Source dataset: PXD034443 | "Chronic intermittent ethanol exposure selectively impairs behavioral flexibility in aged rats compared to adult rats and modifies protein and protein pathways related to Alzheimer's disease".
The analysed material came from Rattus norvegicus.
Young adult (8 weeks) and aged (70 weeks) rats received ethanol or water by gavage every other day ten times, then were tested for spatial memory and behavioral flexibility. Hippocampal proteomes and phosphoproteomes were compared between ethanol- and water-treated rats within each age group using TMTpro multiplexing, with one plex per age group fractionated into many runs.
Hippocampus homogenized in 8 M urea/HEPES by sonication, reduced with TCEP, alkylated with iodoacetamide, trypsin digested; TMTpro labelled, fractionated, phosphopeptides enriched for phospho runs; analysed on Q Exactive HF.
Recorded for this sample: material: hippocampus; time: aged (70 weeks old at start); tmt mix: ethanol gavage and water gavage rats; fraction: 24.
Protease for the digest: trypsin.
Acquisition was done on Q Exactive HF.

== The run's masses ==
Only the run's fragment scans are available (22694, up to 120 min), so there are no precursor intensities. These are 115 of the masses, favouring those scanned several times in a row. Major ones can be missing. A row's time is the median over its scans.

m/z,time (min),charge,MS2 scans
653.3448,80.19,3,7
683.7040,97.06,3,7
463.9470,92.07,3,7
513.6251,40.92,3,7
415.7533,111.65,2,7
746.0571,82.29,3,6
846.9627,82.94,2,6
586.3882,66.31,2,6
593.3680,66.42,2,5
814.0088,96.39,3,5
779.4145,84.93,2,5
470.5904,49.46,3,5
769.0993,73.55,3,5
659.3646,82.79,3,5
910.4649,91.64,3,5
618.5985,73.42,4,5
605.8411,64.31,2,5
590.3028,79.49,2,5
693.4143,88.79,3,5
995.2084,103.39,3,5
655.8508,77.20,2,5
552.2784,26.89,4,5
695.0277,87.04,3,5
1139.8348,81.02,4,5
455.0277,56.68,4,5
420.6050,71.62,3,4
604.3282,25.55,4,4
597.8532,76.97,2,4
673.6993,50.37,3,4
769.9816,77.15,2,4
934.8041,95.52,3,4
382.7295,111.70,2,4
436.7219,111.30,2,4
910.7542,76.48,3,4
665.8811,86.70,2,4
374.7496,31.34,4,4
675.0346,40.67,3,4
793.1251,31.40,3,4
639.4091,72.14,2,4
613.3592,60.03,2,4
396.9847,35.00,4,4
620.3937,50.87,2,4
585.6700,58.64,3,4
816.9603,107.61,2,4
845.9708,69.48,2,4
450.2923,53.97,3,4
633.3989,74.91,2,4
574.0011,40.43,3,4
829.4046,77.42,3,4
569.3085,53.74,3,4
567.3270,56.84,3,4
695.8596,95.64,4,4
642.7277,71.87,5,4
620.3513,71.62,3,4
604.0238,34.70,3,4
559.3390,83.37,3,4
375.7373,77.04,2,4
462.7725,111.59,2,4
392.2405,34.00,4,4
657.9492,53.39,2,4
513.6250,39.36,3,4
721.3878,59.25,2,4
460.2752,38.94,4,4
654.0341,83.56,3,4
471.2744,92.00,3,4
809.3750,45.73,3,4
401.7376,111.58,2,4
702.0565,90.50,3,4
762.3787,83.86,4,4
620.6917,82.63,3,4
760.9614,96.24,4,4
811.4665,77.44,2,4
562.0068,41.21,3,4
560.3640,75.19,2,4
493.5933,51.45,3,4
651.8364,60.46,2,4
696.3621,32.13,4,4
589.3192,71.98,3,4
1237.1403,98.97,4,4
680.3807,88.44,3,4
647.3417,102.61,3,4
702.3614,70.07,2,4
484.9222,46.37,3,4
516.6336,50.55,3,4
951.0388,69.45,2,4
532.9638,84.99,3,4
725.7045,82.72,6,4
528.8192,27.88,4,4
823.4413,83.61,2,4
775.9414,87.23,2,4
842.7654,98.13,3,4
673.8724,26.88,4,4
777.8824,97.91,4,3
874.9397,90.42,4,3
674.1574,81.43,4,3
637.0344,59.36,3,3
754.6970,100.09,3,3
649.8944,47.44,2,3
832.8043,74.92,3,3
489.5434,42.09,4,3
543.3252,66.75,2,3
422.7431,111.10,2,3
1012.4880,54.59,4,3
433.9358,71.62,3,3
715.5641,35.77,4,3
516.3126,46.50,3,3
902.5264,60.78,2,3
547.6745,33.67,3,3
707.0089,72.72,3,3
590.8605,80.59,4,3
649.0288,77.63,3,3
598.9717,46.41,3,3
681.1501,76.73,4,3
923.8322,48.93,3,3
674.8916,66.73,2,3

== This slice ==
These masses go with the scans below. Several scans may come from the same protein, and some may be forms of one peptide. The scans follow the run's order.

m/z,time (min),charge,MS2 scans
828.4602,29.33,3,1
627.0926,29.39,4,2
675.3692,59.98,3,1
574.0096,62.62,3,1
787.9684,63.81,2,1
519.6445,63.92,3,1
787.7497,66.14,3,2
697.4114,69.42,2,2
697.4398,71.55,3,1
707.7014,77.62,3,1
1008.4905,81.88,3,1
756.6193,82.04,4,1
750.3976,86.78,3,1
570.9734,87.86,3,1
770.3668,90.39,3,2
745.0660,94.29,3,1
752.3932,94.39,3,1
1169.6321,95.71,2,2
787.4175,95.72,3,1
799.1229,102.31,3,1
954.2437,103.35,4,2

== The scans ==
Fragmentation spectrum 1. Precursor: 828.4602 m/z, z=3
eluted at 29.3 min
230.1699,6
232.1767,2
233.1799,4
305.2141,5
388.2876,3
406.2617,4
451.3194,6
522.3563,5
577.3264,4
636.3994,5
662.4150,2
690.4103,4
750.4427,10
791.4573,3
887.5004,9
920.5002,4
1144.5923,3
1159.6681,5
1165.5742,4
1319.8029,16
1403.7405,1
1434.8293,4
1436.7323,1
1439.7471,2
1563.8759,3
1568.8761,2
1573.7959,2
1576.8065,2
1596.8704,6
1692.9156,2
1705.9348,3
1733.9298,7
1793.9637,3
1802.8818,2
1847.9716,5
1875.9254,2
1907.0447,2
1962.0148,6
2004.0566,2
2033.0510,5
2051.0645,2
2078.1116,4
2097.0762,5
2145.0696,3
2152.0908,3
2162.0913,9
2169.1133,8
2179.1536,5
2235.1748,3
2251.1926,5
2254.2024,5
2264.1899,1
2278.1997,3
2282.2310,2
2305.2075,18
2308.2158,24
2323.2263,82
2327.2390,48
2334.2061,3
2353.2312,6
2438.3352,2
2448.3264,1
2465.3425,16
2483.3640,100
Ion assignments: y1 = 451.3194; y2 = 522.3563; y3 = 636.3994; y4 = 750.4427; y5 = 887.5004; y6 = 1319.8029; y7 = 1434.8293; y8 = 1563.8759; y9 = 1692.9156; y10 = 1793.9637; y11 = 1907.0447; y13 = 2078.1116; b1 = 406.2617; b3 = 577.3264; b4 = 690.4103; b5 = 791.4573; b6 = 920.5002; b9 = 1596.8704; b10 = 1733.9298; b11 = 1847.9716; b12 = 1962.0148; b13 = 2033.0510; y12-NH3 = 2004.0566; a4 = 662.4150; a9 = 1568.8761; a10 = 1705.9348; parent = 2483.3640; tag ion = 305.2141
Top candidate: [TMTpro]-TGNLTEEDK[TMTpro]HNNAK[TMTpro]
Estimated confidence: secure

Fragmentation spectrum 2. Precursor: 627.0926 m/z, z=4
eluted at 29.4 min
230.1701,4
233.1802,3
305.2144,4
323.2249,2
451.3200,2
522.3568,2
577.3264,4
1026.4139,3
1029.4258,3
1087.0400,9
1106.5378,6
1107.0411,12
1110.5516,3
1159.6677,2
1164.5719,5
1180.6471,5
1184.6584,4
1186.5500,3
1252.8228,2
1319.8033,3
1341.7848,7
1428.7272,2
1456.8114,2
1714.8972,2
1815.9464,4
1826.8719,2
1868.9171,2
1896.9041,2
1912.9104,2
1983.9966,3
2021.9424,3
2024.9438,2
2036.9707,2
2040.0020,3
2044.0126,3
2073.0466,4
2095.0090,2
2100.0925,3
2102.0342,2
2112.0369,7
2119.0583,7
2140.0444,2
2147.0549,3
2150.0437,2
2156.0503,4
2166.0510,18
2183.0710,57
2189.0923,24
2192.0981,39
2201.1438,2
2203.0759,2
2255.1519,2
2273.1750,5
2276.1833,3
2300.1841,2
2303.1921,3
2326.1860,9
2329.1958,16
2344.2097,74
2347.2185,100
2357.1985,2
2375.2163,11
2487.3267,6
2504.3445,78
Ion assignments: y1 = 451.3200; y2 = 522.3568; y6 = 1319.8033; y7 = 1456.8114; y9 = 1714.8972; y10 = 1815.9464; y13 = 2100.0925; b3 = 577.3264; b8 = 1186.5500; b12 = 1983.9966; tag ion = 305.2144
Top candidate: [TMTpro]-TGNLTEEDK[TMTpro]HNNAK[TMTpro] with a sodium ion in place of a proton (+21.982 Da) (unlocalised)
Estimated confidence: uncertain

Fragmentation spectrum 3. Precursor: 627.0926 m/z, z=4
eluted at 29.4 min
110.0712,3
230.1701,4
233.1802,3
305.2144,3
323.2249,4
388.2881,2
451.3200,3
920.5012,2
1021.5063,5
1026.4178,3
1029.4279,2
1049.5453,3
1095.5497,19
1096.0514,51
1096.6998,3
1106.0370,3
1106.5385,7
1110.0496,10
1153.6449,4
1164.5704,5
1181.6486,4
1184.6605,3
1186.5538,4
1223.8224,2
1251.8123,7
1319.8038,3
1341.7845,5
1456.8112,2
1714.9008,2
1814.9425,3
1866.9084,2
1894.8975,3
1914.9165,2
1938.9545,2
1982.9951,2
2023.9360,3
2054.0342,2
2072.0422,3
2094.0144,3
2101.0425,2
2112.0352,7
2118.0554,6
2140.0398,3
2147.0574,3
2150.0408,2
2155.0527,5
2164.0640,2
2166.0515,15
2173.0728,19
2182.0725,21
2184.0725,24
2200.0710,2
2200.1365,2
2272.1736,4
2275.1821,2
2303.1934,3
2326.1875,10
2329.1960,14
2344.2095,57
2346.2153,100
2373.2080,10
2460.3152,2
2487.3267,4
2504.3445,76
Ion assignments: y1 = 451.3200; y6 = 1319.8038; y7 = 1456.8112; y9 = 1714.9008; b6 = 920.5012; b7 = 1049.5453; b8 = 1186.5538; Imm-H = 110.0712; tag ion = 305.2144
Top candidate: [TMTpro]-TGNLTEEDK[TMTpro]HNNAK[TMTpro] with a sodium ion in place of a proton (+21.982 Da) (unlocalised)
Estimated confidence: uncertain

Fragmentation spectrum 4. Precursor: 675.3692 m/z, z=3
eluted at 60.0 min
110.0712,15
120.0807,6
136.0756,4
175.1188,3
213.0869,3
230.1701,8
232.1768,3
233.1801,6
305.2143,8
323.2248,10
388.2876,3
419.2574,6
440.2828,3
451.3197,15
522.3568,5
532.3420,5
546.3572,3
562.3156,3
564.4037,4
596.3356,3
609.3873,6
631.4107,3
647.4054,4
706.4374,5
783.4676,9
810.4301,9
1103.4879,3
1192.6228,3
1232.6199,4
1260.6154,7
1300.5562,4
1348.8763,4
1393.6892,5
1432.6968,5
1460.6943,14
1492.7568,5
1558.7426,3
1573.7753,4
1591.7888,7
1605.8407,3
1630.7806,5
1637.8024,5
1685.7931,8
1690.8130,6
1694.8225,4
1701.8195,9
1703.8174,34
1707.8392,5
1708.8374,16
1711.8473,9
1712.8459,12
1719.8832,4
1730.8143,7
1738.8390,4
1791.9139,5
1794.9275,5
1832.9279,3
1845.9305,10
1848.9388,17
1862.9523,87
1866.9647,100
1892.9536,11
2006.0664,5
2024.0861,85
Ion assignments: y1 = 451.3197; y2 = 564.4037; y9 = 1393.6892; y10 = 1492.7568; y11 = 1605.8407; b1 = 419.2574; b2 = 532.3420; b3 = 631.4107; b8 = 1260.6154; b10 = 1460.6943; b11 = 1573.7753; a8 = 1232.6199; a10 = 1432.6968; parent = 2024.0861; Imm-Y = 136.0756; tag ion = 305.2143
Top candidate: [TMTpro]-NIVNNYSEAEIK[TMTpro], carrying a sodium ion in place of a proton (+21.982 Da) at an undetermined site
Estimated confidence: uncertain

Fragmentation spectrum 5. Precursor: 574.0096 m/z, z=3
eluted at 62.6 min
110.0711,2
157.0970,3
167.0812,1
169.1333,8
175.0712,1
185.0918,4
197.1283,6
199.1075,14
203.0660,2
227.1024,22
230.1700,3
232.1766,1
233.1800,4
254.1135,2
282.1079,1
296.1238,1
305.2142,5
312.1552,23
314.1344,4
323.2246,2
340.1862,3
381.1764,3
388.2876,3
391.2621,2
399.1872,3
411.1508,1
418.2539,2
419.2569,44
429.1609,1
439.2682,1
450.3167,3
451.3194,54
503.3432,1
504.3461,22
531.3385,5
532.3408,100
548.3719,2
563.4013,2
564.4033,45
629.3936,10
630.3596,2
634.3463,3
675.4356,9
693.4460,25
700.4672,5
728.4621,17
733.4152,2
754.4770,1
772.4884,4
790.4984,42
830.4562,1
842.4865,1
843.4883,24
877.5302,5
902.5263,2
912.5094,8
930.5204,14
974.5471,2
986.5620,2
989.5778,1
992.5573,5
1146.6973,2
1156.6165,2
Ion assignments: y1 = 451.3194; y2 = 564.4033; y3 = 693.4460; y4 = 790.4984; y5 = 877.5302; y5 2+ = 439.2682; y6 = 992.5573; b1 = 419.2569; b2 = 532.3408; b3 = 629.3936; b4 = 728.4621; b5 = 843.4883; b6 = 930.5204; b8 = 1156.6165; y3-H2O = 675.4356; y4-H2O = 772.4884; y6-H2O = 974.5471; b6-H2O = 912.5094; a1 = 391.2621; a2 = 504.3461; a4 = 700.4672; a6 = 902.5263; internal SP-CO = 157.0970; internal SP-H2O = 167.0812; internal PV-CO = 169.1333; internal DS-CO = 175.0712; internal SP = 185.0918; internal PV = 197.1283; internal PE-CO = 199.1075; internal DS = 203.0660; internal PE = 227.1024; internal SPE-H2O = 296.1238; internal PVD = 312.1552; internal SPE = 314.1344; internal PEL = 340.1862; internal PVDS = 399.1872; internal DSPE = 429.1609; tag ion = 305.2142
Top candidate: [TMTpro]-NIPVDSPELK[TMTpro]
Estimated confidence: secure

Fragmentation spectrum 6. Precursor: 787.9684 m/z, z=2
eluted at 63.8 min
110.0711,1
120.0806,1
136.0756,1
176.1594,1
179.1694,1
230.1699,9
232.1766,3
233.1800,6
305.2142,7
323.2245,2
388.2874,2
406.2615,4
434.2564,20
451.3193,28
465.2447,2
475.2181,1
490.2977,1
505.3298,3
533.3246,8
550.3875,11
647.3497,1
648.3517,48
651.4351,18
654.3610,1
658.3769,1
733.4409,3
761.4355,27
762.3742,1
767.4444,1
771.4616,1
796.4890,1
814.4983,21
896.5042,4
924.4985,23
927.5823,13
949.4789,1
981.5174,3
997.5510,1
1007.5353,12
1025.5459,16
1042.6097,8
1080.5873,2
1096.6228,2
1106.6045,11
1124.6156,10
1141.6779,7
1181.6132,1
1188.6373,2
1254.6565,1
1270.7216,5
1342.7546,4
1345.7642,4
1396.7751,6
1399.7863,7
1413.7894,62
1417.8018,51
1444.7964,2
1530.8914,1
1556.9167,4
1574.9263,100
Ion assignments: y1 = 451.3193; y2 = 550.3875; y3 = 651.4351; y4 = 814.4983; y5 = 927.5823; y6 = 1042.6097; y7 = 1141.6779; b1 = 434.2564; b2 = 533.3246; b3 = 648.3517; b4 = 761.4355; b5 = 924.4985; b6 = 1025.5459; b7 = 1124.6156; y4-H2O = 796.4890; b6-H2O = 1007.5353; b7-H2O = 1106.6045; a1 = 406.2615; a2 = 505.3298; a4 = 733.4409; a5 = 896.5042; a6 = 997.5510; a7 = 1096.6228; parent = 1574.9263; Imm-Y = 136.0756; tag ion = 305.2142
Top candidate: [TMTpro]-EVDIYTVK[TMTpro]
Estimated confidence: secure

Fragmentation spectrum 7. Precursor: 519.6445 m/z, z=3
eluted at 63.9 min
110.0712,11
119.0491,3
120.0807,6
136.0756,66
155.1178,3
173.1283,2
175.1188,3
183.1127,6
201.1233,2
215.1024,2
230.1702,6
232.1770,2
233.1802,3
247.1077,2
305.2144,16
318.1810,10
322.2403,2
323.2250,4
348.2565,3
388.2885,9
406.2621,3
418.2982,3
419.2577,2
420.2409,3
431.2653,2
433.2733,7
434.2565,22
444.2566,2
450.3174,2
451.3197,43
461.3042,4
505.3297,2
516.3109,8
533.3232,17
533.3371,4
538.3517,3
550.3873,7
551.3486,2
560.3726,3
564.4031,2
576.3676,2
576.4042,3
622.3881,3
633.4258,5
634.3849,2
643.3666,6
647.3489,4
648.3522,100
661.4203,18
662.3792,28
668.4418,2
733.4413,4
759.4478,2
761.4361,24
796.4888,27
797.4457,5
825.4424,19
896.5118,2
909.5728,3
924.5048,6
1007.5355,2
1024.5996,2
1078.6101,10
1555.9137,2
Compared with scan 6, the neutral mass is about 18.01 Da lighter. Recurring here: scan 6's b1, b2, b3, b4, b5, y1 and y2. Moved by the same mass: that scan's b6 to 1007.5355, y3 to 633.4258, y4 to 796.4888, y5 to 909.5728, y6 to 1024.5996.
Ion assignments: y1 = 451.3197; y2 = 550.3873; y3 = 633.4258; y4 = 796.4888; y5 = 909.5728; y6 = 1024.5996; b1 = 434.2565; b2 = 533.3232; b3 = 648.3522; b4 = 761.4361; b5 = 924.5048; b6 = 1007.5355; a1 = 406.2621; a2 = 505.3297; a4 = 733.4413; internal T[Dehydrated]V-CO = 155.1178; internal T[Dehydrated]V = 183.1127; internal VD = 215.1024; internal YT[Dehydrated] = 247.1077; Imm-Y = 136.0756; tag ion = 305.2144
Top candidate: [TMTpro]-EVDIYT[Dehydrated]VK[TMTpro]
Estimated confidence: probable

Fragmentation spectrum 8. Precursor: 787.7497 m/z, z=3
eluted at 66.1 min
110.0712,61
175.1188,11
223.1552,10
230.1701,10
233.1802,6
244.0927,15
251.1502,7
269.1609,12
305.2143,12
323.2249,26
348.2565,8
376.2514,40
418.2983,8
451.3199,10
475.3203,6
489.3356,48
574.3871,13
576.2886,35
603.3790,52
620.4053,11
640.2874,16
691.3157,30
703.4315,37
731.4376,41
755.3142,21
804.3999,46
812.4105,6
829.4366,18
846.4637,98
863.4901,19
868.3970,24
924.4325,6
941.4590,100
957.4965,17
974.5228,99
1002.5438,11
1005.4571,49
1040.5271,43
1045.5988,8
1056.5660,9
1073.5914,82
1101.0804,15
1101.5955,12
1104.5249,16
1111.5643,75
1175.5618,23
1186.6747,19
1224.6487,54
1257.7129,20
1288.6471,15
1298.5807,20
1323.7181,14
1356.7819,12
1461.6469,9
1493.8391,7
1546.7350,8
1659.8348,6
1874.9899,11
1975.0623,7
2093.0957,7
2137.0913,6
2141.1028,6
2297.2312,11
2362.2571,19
Ion assignments: y1 = 175.1188; y5 = 640.2874; y6 = 755.3142; y7 = 868.3970; y8 = 1005.4571; y9 = 1104.5249; y10 = 1175.5618; y11 = 1288.6471; b1 = 376.2514; b2 = 489.3356; b3 = 603.3790; b4 = 731.4376; b5 = 846.4637; b6 = 974.5228; b7 = 1073.5914; b8 = 1186.6747; b9 = 1257.7129; b10 = 1356.7819; b11 = 1493.8391; y5-CH4SO = 576.2886; y6-CH4SO = 691.3157; y7-CH4SO = 804.3999; y8-CH4SO = 941.4590; y9-CH4SO = 1040.5271; y10-CH4SO = 1111.5643; y11-CH4SO = 1224.6487; y12-CH4SO = 1323.7181; b5-NH3 = 829.4366; b6-NH3 = 957.4965; b7-NH3 = 1056.5660; b15-H2O = 1874.9899; a1 = 348.2565; a7 = 1045.5988; internal HI-CO = 223.1552; internal QD = 244.0927; internal HI = 251.1502; Imm-H = 110.0712; tag ion = 305.2143
Top candidate: [TMTpro]-ALNQDQVIAVHIDNGFM[Oxidation]R
Estimated confidence: secure

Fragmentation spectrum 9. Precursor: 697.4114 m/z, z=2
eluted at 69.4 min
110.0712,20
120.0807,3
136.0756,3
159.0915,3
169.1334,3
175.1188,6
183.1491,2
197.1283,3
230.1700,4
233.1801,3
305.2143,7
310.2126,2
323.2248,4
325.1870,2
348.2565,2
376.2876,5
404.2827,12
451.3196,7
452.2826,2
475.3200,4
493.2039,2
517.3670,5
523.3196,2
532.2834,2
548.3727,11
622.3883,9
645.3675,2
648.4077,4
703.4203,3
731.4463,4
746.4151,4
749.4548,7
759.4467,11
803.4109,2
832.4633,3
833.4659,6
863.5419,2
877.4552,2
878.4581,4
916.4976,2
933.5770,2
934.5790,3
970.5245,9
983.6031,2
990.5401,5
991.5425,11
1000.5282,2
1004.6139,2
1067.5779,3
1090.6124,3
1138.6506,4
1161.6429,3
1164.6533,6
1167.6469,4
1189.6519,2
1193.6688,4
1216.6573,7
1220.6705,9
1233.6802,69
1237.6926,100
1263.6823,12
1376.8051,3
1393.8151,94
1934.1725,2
Ion assignments: y1 = 175.1188; y5 = 532.2834; y6 = 645.3675; y7 = 746.4151; y8 = 877.4552; y9 = 990.5401; b1 = 404.2827; b2 = 517.3670; b3 = 648.4077; b4 = 749.4548; b6 = 933.5770; b7 = 1004.6139; b4-H2O = 731.4463; a1 = 376.2876; parent = 1393.8151; tag ion = 305.2143
Top candidate: [TMTpro]-VLMTLAAQSR
Estimated confidence: probable

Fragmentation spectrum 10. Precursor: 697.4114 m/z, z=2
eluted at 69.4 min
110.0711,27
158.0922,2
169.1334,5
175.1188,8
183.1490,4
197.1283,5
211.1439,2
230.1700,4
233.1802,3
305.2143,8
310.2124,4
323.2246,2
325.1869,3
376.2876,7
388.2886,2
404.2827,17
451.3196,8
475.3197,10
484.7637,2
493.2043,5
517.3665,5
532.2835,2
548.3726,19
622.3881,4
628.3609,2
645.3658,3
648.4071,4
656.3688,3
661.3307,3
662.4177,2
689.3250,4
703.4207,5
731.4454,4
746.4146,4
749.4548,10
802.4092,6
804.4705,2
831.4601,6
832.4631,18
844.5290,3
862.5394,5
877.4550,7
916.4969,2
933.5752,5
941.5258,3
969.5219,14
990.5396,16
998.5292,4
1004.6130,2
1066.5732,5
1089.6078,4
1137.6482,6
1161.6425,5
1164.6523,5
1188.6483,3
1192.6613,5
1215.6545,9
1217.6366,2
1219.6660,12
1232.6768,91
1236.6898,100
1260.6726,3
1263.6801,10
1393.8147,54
Same precursor as scan 9 and at about the same time. Recurring here: scan 9's b6, b7, y1, y5, y6, y7, y8 and y9.
Ion assignments: y1 = 175.1188; y5 = 532.2835; y6 = 645.3658; y7 = 746.4146; y8 = 877.4550; y9 = 990.5396; b1 = 404.2827; b2 = 517.3665; b3 = 648.4071; b4 = 749.4548; b5 = 862.5394; b6 = 933.5752; b7 = 1004.6130; y1-NH3 = 158.0922; b4-H2O = 731.4454; b5-H2O = 844.5290; a1 = 376.2876; parent = 1393.8147; tag ion = 305.2143
Top candidate: [TMTpro]-VLMTLAAQSR
Estimated confidence: secure

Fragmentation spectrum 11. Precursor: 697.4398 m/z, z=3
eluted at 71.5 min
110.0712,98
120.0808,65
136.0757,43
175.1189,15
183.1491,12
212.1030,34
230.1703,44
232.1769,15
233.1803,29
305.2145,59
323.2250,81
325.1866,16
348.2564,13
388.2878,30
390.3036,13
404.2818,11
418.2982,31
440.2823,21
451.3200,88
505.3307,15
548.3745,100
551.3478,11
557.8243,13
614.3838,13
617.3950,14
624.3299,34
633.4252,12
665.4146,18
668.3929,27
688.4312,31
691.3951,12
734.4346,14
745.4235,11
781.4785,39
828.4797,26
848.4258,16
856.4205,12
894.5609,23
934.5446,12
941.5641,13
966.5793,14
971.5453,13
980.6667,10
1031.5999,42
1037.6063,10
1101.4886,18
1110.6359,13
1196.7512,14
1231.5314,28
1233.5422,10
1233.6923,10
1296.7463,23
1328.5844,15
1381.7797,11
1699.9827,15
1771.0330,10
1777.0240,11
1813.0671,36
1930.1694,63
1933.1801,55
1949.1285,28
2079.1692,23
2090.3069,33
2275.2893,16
Ion assignments: y1 = 451.3200; y2 = 548.3745; y3 = 980.6667; y5 = 1196.7512; b1 = 418.2982; b2 = 505.3307; b3 = 668.3929; b4 = 781.4785; b5 = 894.5609; b7 = 1110.6359; a1 = 390.3036; parent = 2090.3069; Imm-Y = 136.0757; tag ion = 305.2145
Top candidate: [TMTpro]-LSYLLSEK[TMTpro]PK[TMTpro]
Estimated confidence: secure

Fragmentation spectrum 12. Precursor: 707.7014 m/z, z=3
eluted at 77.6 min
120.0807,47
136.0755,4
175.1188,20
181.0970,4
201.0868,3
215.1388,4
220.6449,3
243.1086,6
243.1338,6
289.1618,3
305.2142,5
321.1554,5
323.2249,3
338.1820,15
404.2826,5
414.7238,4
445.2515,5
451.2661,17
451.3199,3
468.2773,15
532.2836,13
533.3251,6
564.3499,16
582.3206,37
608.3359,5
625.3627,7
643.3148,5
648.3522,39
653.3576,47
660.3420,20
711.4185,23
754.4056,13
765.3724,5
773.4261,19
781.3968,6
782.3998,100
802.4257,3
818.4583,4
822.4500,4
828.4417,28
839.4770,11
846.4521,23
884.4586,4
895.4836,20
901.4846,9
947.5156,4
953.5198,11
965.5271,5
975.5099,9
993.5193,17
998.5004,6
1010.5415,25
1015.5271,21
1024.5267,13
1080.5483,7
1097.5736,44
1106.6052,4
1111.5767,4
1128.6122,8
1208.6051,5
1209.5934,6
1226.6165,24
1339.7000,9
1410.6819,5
Ion assignments: y1 = 175.1188; y2 = 338.1820; y3 = 451.2661; y4 = 564.3499; y5 = 711.4185; y6 = 839.4770; y7 = 953.5198; y8 = 1010.5415; y9 = 1097.5736; y10 = 1226.6165; y11 = 1339.7000; b1 = 468.2773; b2 = 582.3206; b3 = 653.3576; b4 = 782.3998; b5 = 895.4836; b6 = 1024.5267; b10 = 1410.6819; y2-NH3 = 321.1554; y6-NH3 = 822.4500; y8-NH3 = 993.5193; y9-NH3 = 1080.5483; y10-H2O = 1208.6051; y10-NH3 = 1209.5934; b4-NH3 = 765.3724; a3 = 625.3627; a4 = 754.4056; internal AE = 201.0868; internal EL-CO = 215.1388; internal NQ = 243.1086; internal EL = 243.1338; Imm-F = 120.0807; Imm-Y = 136.0755; tag ion = 305.2142
Top candidate: [TMTpro]-YNAELESGNQFLLYR
Estimated confidence: secure

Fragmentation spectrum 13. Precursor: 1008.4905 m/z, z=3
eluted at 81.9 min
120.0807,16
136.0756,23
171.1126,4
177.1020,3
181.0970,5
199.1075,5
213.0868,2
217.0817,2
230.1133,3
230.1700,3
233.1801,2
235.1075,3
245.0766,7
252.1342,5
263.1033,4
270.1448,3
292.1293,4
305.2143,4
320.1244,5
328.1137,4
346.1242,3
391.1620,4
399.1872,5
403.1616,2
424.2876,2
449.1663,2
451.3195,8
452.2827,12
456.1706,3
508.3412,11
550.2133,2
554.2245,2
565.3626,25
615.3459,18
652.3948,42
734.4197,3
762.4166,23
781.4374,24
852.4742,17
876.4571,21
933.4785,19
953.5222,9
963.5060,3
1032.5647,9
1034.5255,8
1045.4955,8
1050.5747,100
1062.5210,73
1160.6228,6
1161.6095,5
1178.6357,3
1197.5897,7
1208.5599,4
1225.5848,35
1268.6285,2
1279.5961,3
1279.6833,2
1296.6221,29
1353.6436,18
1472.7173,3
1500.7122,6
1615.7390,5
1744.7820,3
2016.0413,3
Ion assignments: y1 = 451.3195; y2 = 508.3412; y3 = 565.3626; y4 = 652.3948; y5 = 781.4374; y6 = 852.4742; y7 = 953.5222; y8 = 1050.5747; y9 = 1178.6357; y10 = 1279.6833; b1 = 452.2827; b2 = 615.3459; b3 = 762.4166; b4 = 876.4571; b5 = 933.4785; b6 = 1062.5210; b7 = 1225.5848; b8 = 1296.6221; b9 = 1353.6436; b10 = 1500.7122; b11 = 1615.7390; b12 = 1744.7820; y8-H2O = 1032.5647; y9-H2O = 1160.6228; y9-NH3 = 1161.6095; b6-NH3 = 1045.4955; b7-NH3 = 1208.5599; b8-NH3 = 1279.5961; a1 = 424.2876; a3 = 734.4197; a6 = 1034.5255; a7 = 1197.5897; a8 = 1268.6285; a10 = 1472.7173; internal PT-CO = 171.1126; internal PT-H2O = 181.0970; internal PT = 199.1075; internal ES = 217.0817; internal TQ = 230.1133; internal YA = 235.1075; internal DE = 245.0766; internal PTA-H2O = 252.1342; internal FD = 263.1033; internal PTA = 270.1448; internal YAG = 292.1293; internal GFD = 320.1244; internal DET-H2O = 328.1137; internal DET = 346.1242; internal AGFD = 391.1620; internal PTAE = 399.1872; internal GFDE = 449.1663; Imm-F = 120.0807; Imm-Y = 136.0756; tag ion = 305.2143
Top candidate: [TMTpro]-FYFNGEYAGFDETQPTAESGGK[TMTpro]
Estimated confidence: secure

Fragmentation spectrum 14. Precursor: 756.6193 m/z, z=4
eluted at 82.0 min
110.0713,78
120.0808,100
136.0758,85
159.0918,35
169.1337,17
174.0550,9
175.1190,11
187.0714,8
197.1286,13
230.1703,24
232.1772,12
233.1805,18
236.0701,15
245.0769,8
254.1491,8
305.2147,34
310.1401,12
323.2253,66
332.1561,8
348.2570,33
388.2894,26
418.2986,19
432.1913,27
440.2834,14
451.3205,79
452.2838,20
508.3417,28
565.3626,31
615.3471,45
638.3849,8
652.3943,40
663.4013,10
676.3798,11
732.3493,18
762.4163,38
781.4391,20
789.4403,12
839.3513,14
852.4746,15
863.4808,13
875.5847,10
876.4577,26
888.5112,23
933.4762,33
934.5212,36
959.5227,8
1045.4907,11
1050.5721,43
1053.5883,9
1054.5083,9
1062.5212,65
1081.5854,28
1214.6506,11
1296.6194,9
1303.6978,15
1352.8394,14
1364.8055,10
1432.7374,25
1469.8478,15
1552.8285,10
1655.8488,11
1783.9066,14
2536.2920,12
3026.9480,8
Same neutral mass as scan 13, at another charge and at about the same time. Recurring here: that scan's b8, y1, y2, y3, y4, y5, y6 and y8.
Ion assignments: y1 = 451.3205; y2 = 508.3417; y3 = 565.3626; y4 = 652.3943; y5 = 781.4391; y6 = 852.4746; y8 = 1050.5721; b1 = 452.2838; b2 = 615.3471; b3 = 762.4163; b4 = 876.4577; b5 = 933.4762; b6 = 1062.5212; b8 = 1296.6194; b6-NH3 = 1045.4907; internal GE = 187.0714; internal DE = 245.0769; Imm-F = 120.0808; Imm-Y = 136.0758; tag ion = 305.2147
Top candidate: [TMTpro]-FYFNGEYAGFDETQPTAESGGK[TMTpro]
Estimated confidence: secure

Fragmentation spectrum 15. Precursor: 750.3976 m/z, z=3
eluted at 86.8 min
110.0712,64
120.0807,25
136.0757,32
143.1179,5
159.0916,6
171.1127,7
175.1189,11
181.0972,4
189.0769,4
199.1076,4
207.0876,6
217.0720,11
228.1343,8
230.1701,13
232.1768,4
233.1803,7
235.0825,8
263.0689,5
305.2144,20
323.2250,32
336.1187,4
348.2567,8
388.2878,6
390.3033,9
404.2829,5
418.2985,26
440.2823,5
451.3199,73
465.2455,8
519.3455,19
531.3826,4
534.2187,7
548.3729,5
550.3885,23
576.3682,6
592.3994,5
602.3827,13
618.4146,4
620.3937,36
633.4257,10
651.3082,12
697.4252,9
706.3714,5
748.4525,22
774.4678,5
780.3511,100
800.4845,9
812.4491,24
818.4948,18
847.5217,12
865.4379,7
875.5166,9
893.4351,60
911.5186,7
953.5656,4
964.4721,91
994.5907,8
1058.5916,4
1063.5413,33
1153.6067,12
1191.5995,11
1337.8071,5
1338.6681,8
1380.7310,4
Ion assignments: y1 = 451.3199; y2 = 550.3885; y3 = 697.4252; y4 = 812.4491; y5 = 911.5186; y6 = 1058.5916; b1 = 465.2455; b3 = 651.3082; b4 = 780.3511; b5 = 893.4351; b6 = 964.4721; b7 = 1063.5413; b8 = 1191.5995; b9 = 1338.6681; y3-CH4SO = 633.4257; y4-CH4SO = 748.4525; y5-CH4SO = 847.5217; y6-CH4SO = 994.5907; a5 = 865.4379; internal AV-CO = 143.1179; internal AV = 171.1127; internal VQ = 228.1343; internal DM[Oxidation] = 263.0689; Imm-F = 120.0807; tag ion = 305.2144
Top candidate: [TMTpro]-C[Carbamidomethyl]GEEIAVQFVDM[Oxidation]VK[TMTpro]
Estimated confidence: secure

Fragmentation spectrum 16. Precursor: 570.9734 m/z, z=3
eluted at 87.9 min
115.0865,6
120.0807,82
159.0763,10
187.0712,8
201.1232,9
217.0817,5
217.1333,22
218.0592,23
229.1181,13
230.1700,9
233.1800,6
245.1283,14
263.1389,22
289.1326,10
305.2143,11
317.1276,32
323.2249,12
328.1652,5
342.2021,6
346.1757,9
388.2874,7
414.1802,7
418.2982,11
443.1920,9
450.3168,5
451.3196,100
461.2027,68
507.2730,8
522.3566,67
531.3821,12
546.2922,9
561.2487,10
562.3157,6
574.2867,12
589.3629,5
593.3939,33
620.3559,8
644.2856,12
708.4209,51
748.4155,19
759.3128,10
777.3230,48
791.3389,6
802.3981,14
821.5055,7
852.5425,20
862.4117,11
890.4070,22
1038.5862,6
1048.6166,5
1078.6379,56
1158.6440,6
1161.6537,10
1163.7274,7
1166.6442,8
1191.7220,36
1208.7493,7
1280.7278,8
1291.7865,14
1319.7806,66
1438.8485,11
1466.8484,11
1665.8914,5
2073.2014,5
Ion assignments: y1 = 451.3196; y2 = 522.3566; y3 = 593.3939; y4 = 708.4209; y5 = 821.5055; b2 = 218.0592; b3 = 317.1276; b4 = 414.1802; b5 = 561.2487; b7 = 777.3230; b8 = 890.4070; b6-H2O = 644.2856; b7-H2O = 759.3128; a3 = 289.1326; a8 = 862.4117; internal DA-CO = 159.0763; internal DA = 187.0712; internal DL-CO = 201.1232; internal TD = 217.0817; internal PF-CO = 217.1333; internal DL = 229.1181; internal PF = 245.1283; internal PFT-H2O = 328.1652; internal DLL = 342.2021; internal PFT = 346.1757; internal PFTD = 461.2027; internal PFTDL = 574.2867; Imm-F = 120.0807; tag ion = 305.2143
Top candidate: C[Carbamidomethyl]GVPFTDLLDAAK[TMTpro]
Estimated confidence: secure

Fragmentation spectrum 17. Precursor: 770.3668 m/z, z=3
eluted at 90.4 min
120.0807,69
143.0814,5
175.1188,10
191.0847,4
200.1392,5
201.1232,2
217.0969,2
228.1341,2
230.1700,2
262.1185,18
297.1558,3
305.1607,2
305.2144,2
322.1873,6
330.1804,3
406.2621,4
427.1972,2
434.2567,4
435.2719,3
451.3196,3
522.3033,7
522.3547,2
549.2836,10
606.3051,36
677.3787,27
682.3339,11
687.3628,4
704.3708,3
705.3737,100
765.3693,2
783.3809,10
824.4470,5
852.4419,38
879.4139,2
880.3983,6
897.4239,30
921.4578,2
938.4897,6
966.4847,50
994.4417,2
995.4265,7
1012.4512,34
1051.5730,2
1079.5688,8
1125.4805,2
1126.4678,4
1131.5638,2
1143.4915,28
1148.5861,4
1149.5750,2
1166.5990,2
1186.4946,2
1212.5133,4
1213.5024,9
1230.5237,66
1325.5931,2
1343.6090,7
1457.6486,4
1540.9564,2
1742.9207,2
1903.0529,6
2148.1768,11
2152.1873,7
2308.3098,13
Ion assignments: y1 = 175.1188; y2 = 322.1873; y3 = 435.2719; y4 = 522.3033; y5 = 682.3339; y6 = 783.3809; y7 = 897.4239; y8 = 1012.4512; y9 = 1143.4915; y10 = 1230.5237; y11 = 1343.6090; y12 = 1457.6486; b1 = 434.2567; b2 = 549.2836; b3 = 606.3051; b4 = 705.3737; b5 = 852.4419; b6 = 966.4847; b7 = 1079.5688; b8 = 1166.5990; y2-NH3 = 305.1607; y6-H2O = 765.3693; y7-H2O = 879.4139; y7-NH3 = 880.3983; y8-H2O = 994.4417; y8-NH3 = 995.4265; y9-H2O = 1125.4805; y9-NH3 = 1126.4678; y10-H2O = 1212.5133; y10-NH3 = 1213.5024; y11-H2O = 1325.5931; b4-H2O = 687.3628; b8-H2O = 1148.5861; b8-NH3 = 1149.5750; a1 = 406.2621; a4 = 677.3787; a5 = 824.4470; a6 = 938.4897; a7 = 1051.5730; internal NI-CO = 200.1392; internal IS = 201.1232; internal NI = 228.1341; internal FN = 262.1185; Imm-F = 120.0807; tag ion = 305.2144
Top candidate: [TMTpro]-EDGVFNISMDNTC[Carbamidomethyl]SLFR
Estimated confidence: secure

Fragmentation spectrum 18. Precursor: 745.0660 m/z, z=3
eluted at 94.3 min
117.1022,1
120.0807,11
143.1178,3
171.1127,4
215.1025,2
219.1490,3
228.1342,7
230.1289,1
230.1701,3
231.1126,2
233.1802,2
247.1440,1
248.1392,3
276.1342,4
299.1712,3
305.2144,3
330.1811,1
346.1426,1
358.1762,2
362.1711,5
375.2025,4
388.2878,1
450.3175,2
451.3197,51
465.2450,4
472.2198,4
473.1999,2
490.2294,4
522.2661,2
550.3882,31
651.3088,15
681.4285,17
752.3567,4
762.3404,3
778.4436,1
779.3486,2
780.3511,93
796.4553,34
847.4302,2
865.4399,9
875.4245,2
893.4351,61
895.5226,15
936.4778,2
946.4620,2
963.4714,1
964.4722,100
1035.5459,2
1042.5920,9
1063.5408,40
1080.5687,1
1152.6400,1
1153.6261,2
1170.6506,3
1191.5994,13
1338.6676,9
Compared with scan 15, the neutral mass is about 15.99 Da lighter. The peaks in common include that scan's b4, b5, b6, b7, b8, b9, y1 and y2. Moved by the same mass: scan 15's y3 to 681.4285, y4 to 796.4553, y5 to 895.5226, y6 to 1042.5920.
Ion assignments: y1 = 451.3197; y2 = 550.3882; y3 = 681.4285; y4 = 796.4553; y5 = 895.5226; y6 = 1042.5920; y7 = 1170.6506; b1 = 465.2450; b2 = 522.2661; b3 = 651.3088; b4 = 780.3511; b5 = 893.4351; b6 = 964.4722; b7 = 1063.5408; b8 = 1191.5994; b9 = 1338.6676; y4-H2O = 778.4436; y7-H2O = 1152.6400; y7-NH3 = 1153.6261; b4-H2O = 762.3404; b5-H2O = 875.4245; b6-H2O = 946.4620; a4 = 752.3567; a5 = 865.4399; a6 = 936.4778; a7 = 1035.5459; internal AV-CO = 143.1178; internal AV = 171.1127; internal VD = 215.1025; internal FV-CO = 219.1490; internal VQ = 228.1342; internal FV = 247.1440; internal QF-CO = 248.1392; internal QF = 276.1342; internal AVQ = 299.1712; internal VDM = 346.1426; internal FVD = 362.1711; internal VQF = 375.2025; internal QFVD = 490.2294; Imm-F = 120.0807; tag ion = 305.2144
Top candidate: [TMTpro]-C[Carbamidomethyl]GEEIAVQFVDMVK[TMTpro]
Estimated confidence: secure

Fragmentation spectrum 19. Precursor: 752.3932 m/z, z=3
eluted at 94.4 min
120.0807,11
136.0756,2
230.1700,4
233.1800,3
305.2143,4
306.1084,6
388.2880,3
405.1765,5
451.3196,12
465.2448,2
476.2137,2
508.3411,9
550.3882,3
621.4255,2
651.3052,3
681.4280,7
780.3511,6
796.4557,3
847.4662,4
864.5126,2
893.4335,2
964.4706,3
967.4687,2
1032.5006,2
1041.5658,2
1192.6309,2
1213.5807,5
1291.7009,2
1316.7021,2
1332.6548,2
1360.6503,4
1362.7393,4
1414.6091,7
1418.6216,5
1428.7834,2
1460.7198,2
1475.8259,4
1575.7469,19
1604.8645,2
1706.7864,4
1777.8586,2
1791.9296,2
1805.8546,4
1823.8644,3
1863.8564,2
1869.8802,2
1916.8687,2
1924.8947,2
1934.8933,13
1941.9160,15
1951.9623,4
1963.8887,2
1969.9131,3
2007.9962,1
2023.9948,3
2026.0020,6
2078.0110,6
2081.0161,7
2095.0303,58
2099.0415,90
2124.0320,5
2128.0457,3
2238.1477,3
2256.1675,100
Ion assignments: no ion series assigned
Top candidate: none found

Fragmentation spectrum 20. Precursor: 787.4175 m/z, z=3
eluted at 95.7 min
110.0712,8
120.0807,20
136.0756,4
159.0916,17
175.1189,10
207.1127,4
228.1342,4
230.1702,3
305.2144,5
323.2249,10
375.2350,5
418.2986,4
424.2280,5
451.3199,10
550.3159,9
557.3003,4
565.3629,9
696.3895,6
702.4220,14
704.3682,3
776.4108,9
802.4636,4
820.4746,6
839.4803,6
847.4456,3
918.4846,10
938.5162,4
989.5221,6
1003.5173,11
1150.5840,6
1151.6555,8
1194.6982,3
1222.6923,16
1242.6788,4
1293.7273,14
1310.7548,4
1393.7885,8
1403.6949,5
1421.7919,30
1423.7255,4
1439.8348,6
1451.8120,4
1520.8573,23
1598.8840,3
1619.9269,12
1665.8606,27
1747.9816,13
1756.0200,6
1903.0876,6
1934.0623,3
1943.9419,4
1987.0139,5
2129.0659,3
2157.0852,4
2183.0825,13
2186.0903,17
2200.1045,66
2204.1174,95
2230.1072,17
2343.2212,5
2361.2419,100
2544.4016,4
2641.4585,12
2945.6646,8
Ion assignments: no ion series assigned
Top candidate: no confident match

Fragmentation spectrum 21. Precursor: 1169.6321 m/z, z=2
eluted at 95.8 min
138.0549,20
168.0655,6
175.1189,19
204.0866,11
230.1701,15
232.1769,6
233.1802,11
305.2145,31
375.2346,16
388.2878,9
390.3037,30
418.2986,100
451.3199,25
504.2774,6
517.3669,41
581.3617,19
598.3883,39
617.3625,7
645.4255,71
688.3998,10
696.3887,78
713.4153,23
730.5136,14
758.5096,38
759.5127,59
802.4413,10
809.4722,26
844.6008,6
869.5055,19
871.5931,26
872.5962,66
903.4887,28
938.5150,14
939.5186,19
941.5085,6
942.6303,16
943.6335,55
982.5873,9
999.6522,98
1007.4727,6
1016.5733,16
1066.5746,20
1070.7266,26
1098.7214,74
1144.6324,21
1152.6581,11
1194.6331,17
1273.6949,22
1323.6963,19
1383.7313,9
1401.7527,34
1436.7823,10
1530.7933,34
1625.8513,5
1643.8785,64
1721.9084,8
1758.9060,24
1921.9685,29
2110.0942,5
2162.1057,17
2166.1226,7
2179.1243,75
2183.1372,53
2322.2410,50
Ion assignments: y1 = 175.1189; y3 = 375.2346; y4 = 504.2774; y5 = 617.3625; y6 = 688.3998; y7 = 802.4413; y8 = 903.4887; y9 = 1016.5733; y10 = 1144.6324; b1 = 418.2986; b2 = 581.3617; b3 = 696.3887; b4 = 809.4722; b5 = 938.5150; b6 = 1066.5746; b7 = 1194.6331; b12 = 1721.9084; y12-NH3 = 1383.7313; y14-NH3 = 1625.8513; a1 = 390.3037; tag ion = 305.2145
Top candidate: [TMTpro]-LYDIEQQQITNALESIR
Estimated confidence: secure

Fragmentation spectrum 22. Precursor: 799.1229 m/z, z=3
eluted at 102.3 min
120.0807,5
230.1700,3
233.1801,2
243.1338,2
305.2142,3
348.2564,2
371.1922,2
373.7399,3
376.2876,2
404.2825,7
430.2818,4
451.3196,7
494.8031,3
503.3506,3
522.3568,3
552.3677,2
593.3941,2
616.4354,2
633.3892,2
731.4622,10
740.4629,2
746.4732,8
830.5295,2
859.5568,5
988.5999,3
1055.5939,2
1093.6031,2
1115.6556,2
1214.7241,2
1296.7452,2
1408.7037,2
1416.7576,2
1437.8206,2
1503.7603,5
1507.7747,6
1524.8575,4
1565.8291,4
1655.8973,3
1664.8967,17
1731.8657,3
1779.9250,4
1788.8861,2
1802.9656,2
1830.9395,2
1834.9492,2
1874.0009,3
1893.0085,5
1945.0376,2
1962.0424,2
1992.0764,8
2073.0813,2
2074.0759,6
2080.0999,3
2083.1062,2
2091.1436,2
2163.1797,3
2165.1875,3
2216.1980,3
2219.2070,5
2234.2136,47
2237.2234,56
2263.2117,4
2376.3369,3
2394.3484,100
Ion assignments: no ion series assigned
Top candidate: no peptide assigned

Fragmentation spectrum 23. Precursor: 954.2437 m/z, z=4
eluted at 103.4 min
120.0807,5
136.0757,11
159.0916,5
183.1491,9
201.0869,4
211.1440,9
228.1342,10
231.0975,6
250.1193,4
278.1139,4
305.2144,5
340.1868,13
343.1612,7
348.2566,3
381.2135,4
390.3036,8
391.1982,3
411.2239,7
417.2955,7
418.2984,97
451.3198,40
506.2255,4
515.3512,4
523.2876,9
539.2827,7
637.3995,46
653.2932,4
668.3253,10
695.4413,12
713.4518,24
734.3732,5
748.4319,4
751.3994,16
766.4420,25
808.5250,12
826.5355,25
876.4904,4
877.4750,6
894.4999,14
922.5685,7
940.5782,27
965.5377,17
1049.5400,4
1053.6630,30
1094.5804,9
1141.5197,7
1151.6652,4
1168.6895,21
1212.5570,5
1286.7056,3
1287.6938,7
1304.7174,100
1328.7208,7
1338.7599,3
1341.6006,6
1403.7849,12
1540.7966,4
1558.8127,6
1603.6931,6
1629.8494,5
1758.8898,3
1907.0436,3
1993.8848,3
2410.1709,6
Ion assignments: y1 = 451.3198; y2 = 637.3995; y3 = 766.4420; y4 = 894.4999; y5 = 965.5377; y6 = 1094.5804; y8 = 1304.7174; y9 = 1403.7849; b1 = 418.2984; b2 = 515.3512; b4 = 713.4518; b5 = 826.5355; b6 = 940.5782; b7 = 1053.6630; b8 = 1168.6895; b9 = 1328.7208; b11 = 1558.8127; b12 = 1629.8494; b13 = 1758.8898; y3-H2O = 748.4319; y4-H2O = 876.4904; y4-NH3 = 877.4750; y6-NH3 2+ = 539.2827; y8-H2O = 1286.7056; y8-NH3 = 1287.6938; b4-H2O = 695.4413; b5-H2O = 808.5250; b6-H2O = 922.5685; b8-NH3 = 1151.6652; b11-H2O = 1540.7966; a1 = 390.3036; internal PL-CO = 183.1491; internal EA = 201.0869; internal PL = 211.1440; internal LN = 228.1342; internal TE = 231.0975; internal NY-CO = 250.1193; internal NY = 278.1139; internal PLE = 340.1868; internal NLD = 343.1612; internal LNY = 391.1982; internal PLEA = 411.2239; internal DLNY = 506.2255; internal PPTLN = 523.2876; internal PLEAQE = 668.3253; Imm-F = 120.0807; Imm-Y = 136.0757; Imm-W = 159.0916; tag ion = 305.2144
Top candidate: [TMTpro]-LPPTLNLDC[Carbamidomethyl]TEAEFDLNYVPLEAQEWK[TMTpro]
Estimated confidence: secure

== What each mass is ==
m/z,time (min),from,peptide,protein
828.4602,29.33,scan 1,[TMTpro]-TGNLTEEDK[TMTpro]HNNAK[TMTpro],Pls3
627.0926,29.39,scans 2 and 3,[TMTpro]-TGNLTEEDK[TMTpro]HNNAK[TMTpro] with a sodium ion in place of a proton (+21.982 Da); the site is not settled (only a guess),"Pls3, if the peptide is right"
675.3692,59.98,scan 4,[TMTpro]-NIVNNYSEAEIK[TMTpro] with a sodium ion in place of a proton (+21.982 Da) (unlocalised) (only a guess),"Epn2, if the peptide is right"
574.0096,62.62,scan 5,[TMTpro]-NIPVDSPELK[TMTpro],T-kininogen 2 (P08932) (or a close relative)
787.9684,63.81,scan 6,[TMTpro]-EVDIYTVK[TMTpro],Prmt1
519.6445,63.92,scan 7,[TMTpro]-EVDIYT[Dehydrated]VK[TMTpro],Prmt1
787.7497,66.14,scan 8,[TMTpro]-ALNQDQVIAVHIDNGFM[Oxidation]R,Gmps
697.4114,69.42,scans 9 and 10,[TMTpro]-VLMTLAAQSR,Tbrg4
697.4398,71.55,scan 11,[TMTpro]-LSYLLSEK[TMTpro]PK[TMTpro],Tbrg4
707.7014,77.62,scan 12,[TMTpro]-YNAELESGNQFLLYR,T-kininogen 2 (P08932)
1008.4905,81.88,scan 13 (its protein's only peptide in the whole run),[TMTpro]-FYFNGEYAGFDETQPTAESGGK[TMTpro],Psph (rests on one peptide)
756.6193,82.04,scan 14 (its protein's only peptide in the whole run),[TMTpro]-FYFNGEYAGFDETQPTAESGGK[TMTpro],Psph (rests on one peptide)
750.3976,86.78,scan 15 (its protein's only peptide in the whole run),[TMTpro]-C[Carbamidomethyl]GEEIAVQFVDM[Oxidation]VK[TMTpro],Phgdh (rests on one peptide)
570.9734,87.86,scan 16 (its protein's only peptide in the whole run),C[Carbamidomethyl]GVPFTDLLDAAK[TMTpro],Ampd2 (rests on one peptide)
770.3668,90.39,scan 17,[TMTpro]-EDGVFNISMDNTC[Carbamidomethyl]SLFR,Gmps
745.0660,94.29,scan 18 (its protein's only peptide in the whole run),[TMTpro]-C[Carbamidomethyl]GEEIAVQFVDMVK[TMTpro],Phgdh (rests on one peptide)
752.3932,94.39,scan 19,unknown,-
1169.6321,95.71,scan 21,[TMTpro]-LYDIEQQQITNALESIR,Cryl1
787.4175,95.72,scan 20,unknown,-
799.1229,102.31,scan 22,unknown,-
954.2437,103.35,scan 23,[TMTpro]-LPPTLNLDC[Carbamidomethyl]TEAEFDLNYVPLEAQEWK[TMTpro],Oxsm

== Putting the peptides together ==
- Scans 5 and 12: 2 peptides of T-kininogen 2 (P08932). These scans cover residues 44-58 and 269-278 of its 430 residues. 1 of the peptides could also come from a close relative.
- Scans 8 and 17: 2 peptides of GMP synthase [glutamine-hydrolyzing] (Gmps, Q4V7C6). These scans cover residues 125-141 and 259-276 of its 693 residues.
- Scans 9, 10 and 11: 2 peptides of FAST kinase domain-containing protein 4 (Tbrg4, Q5M9G9). These scans cover residues 105-114 and 259-268 of its 629 residues.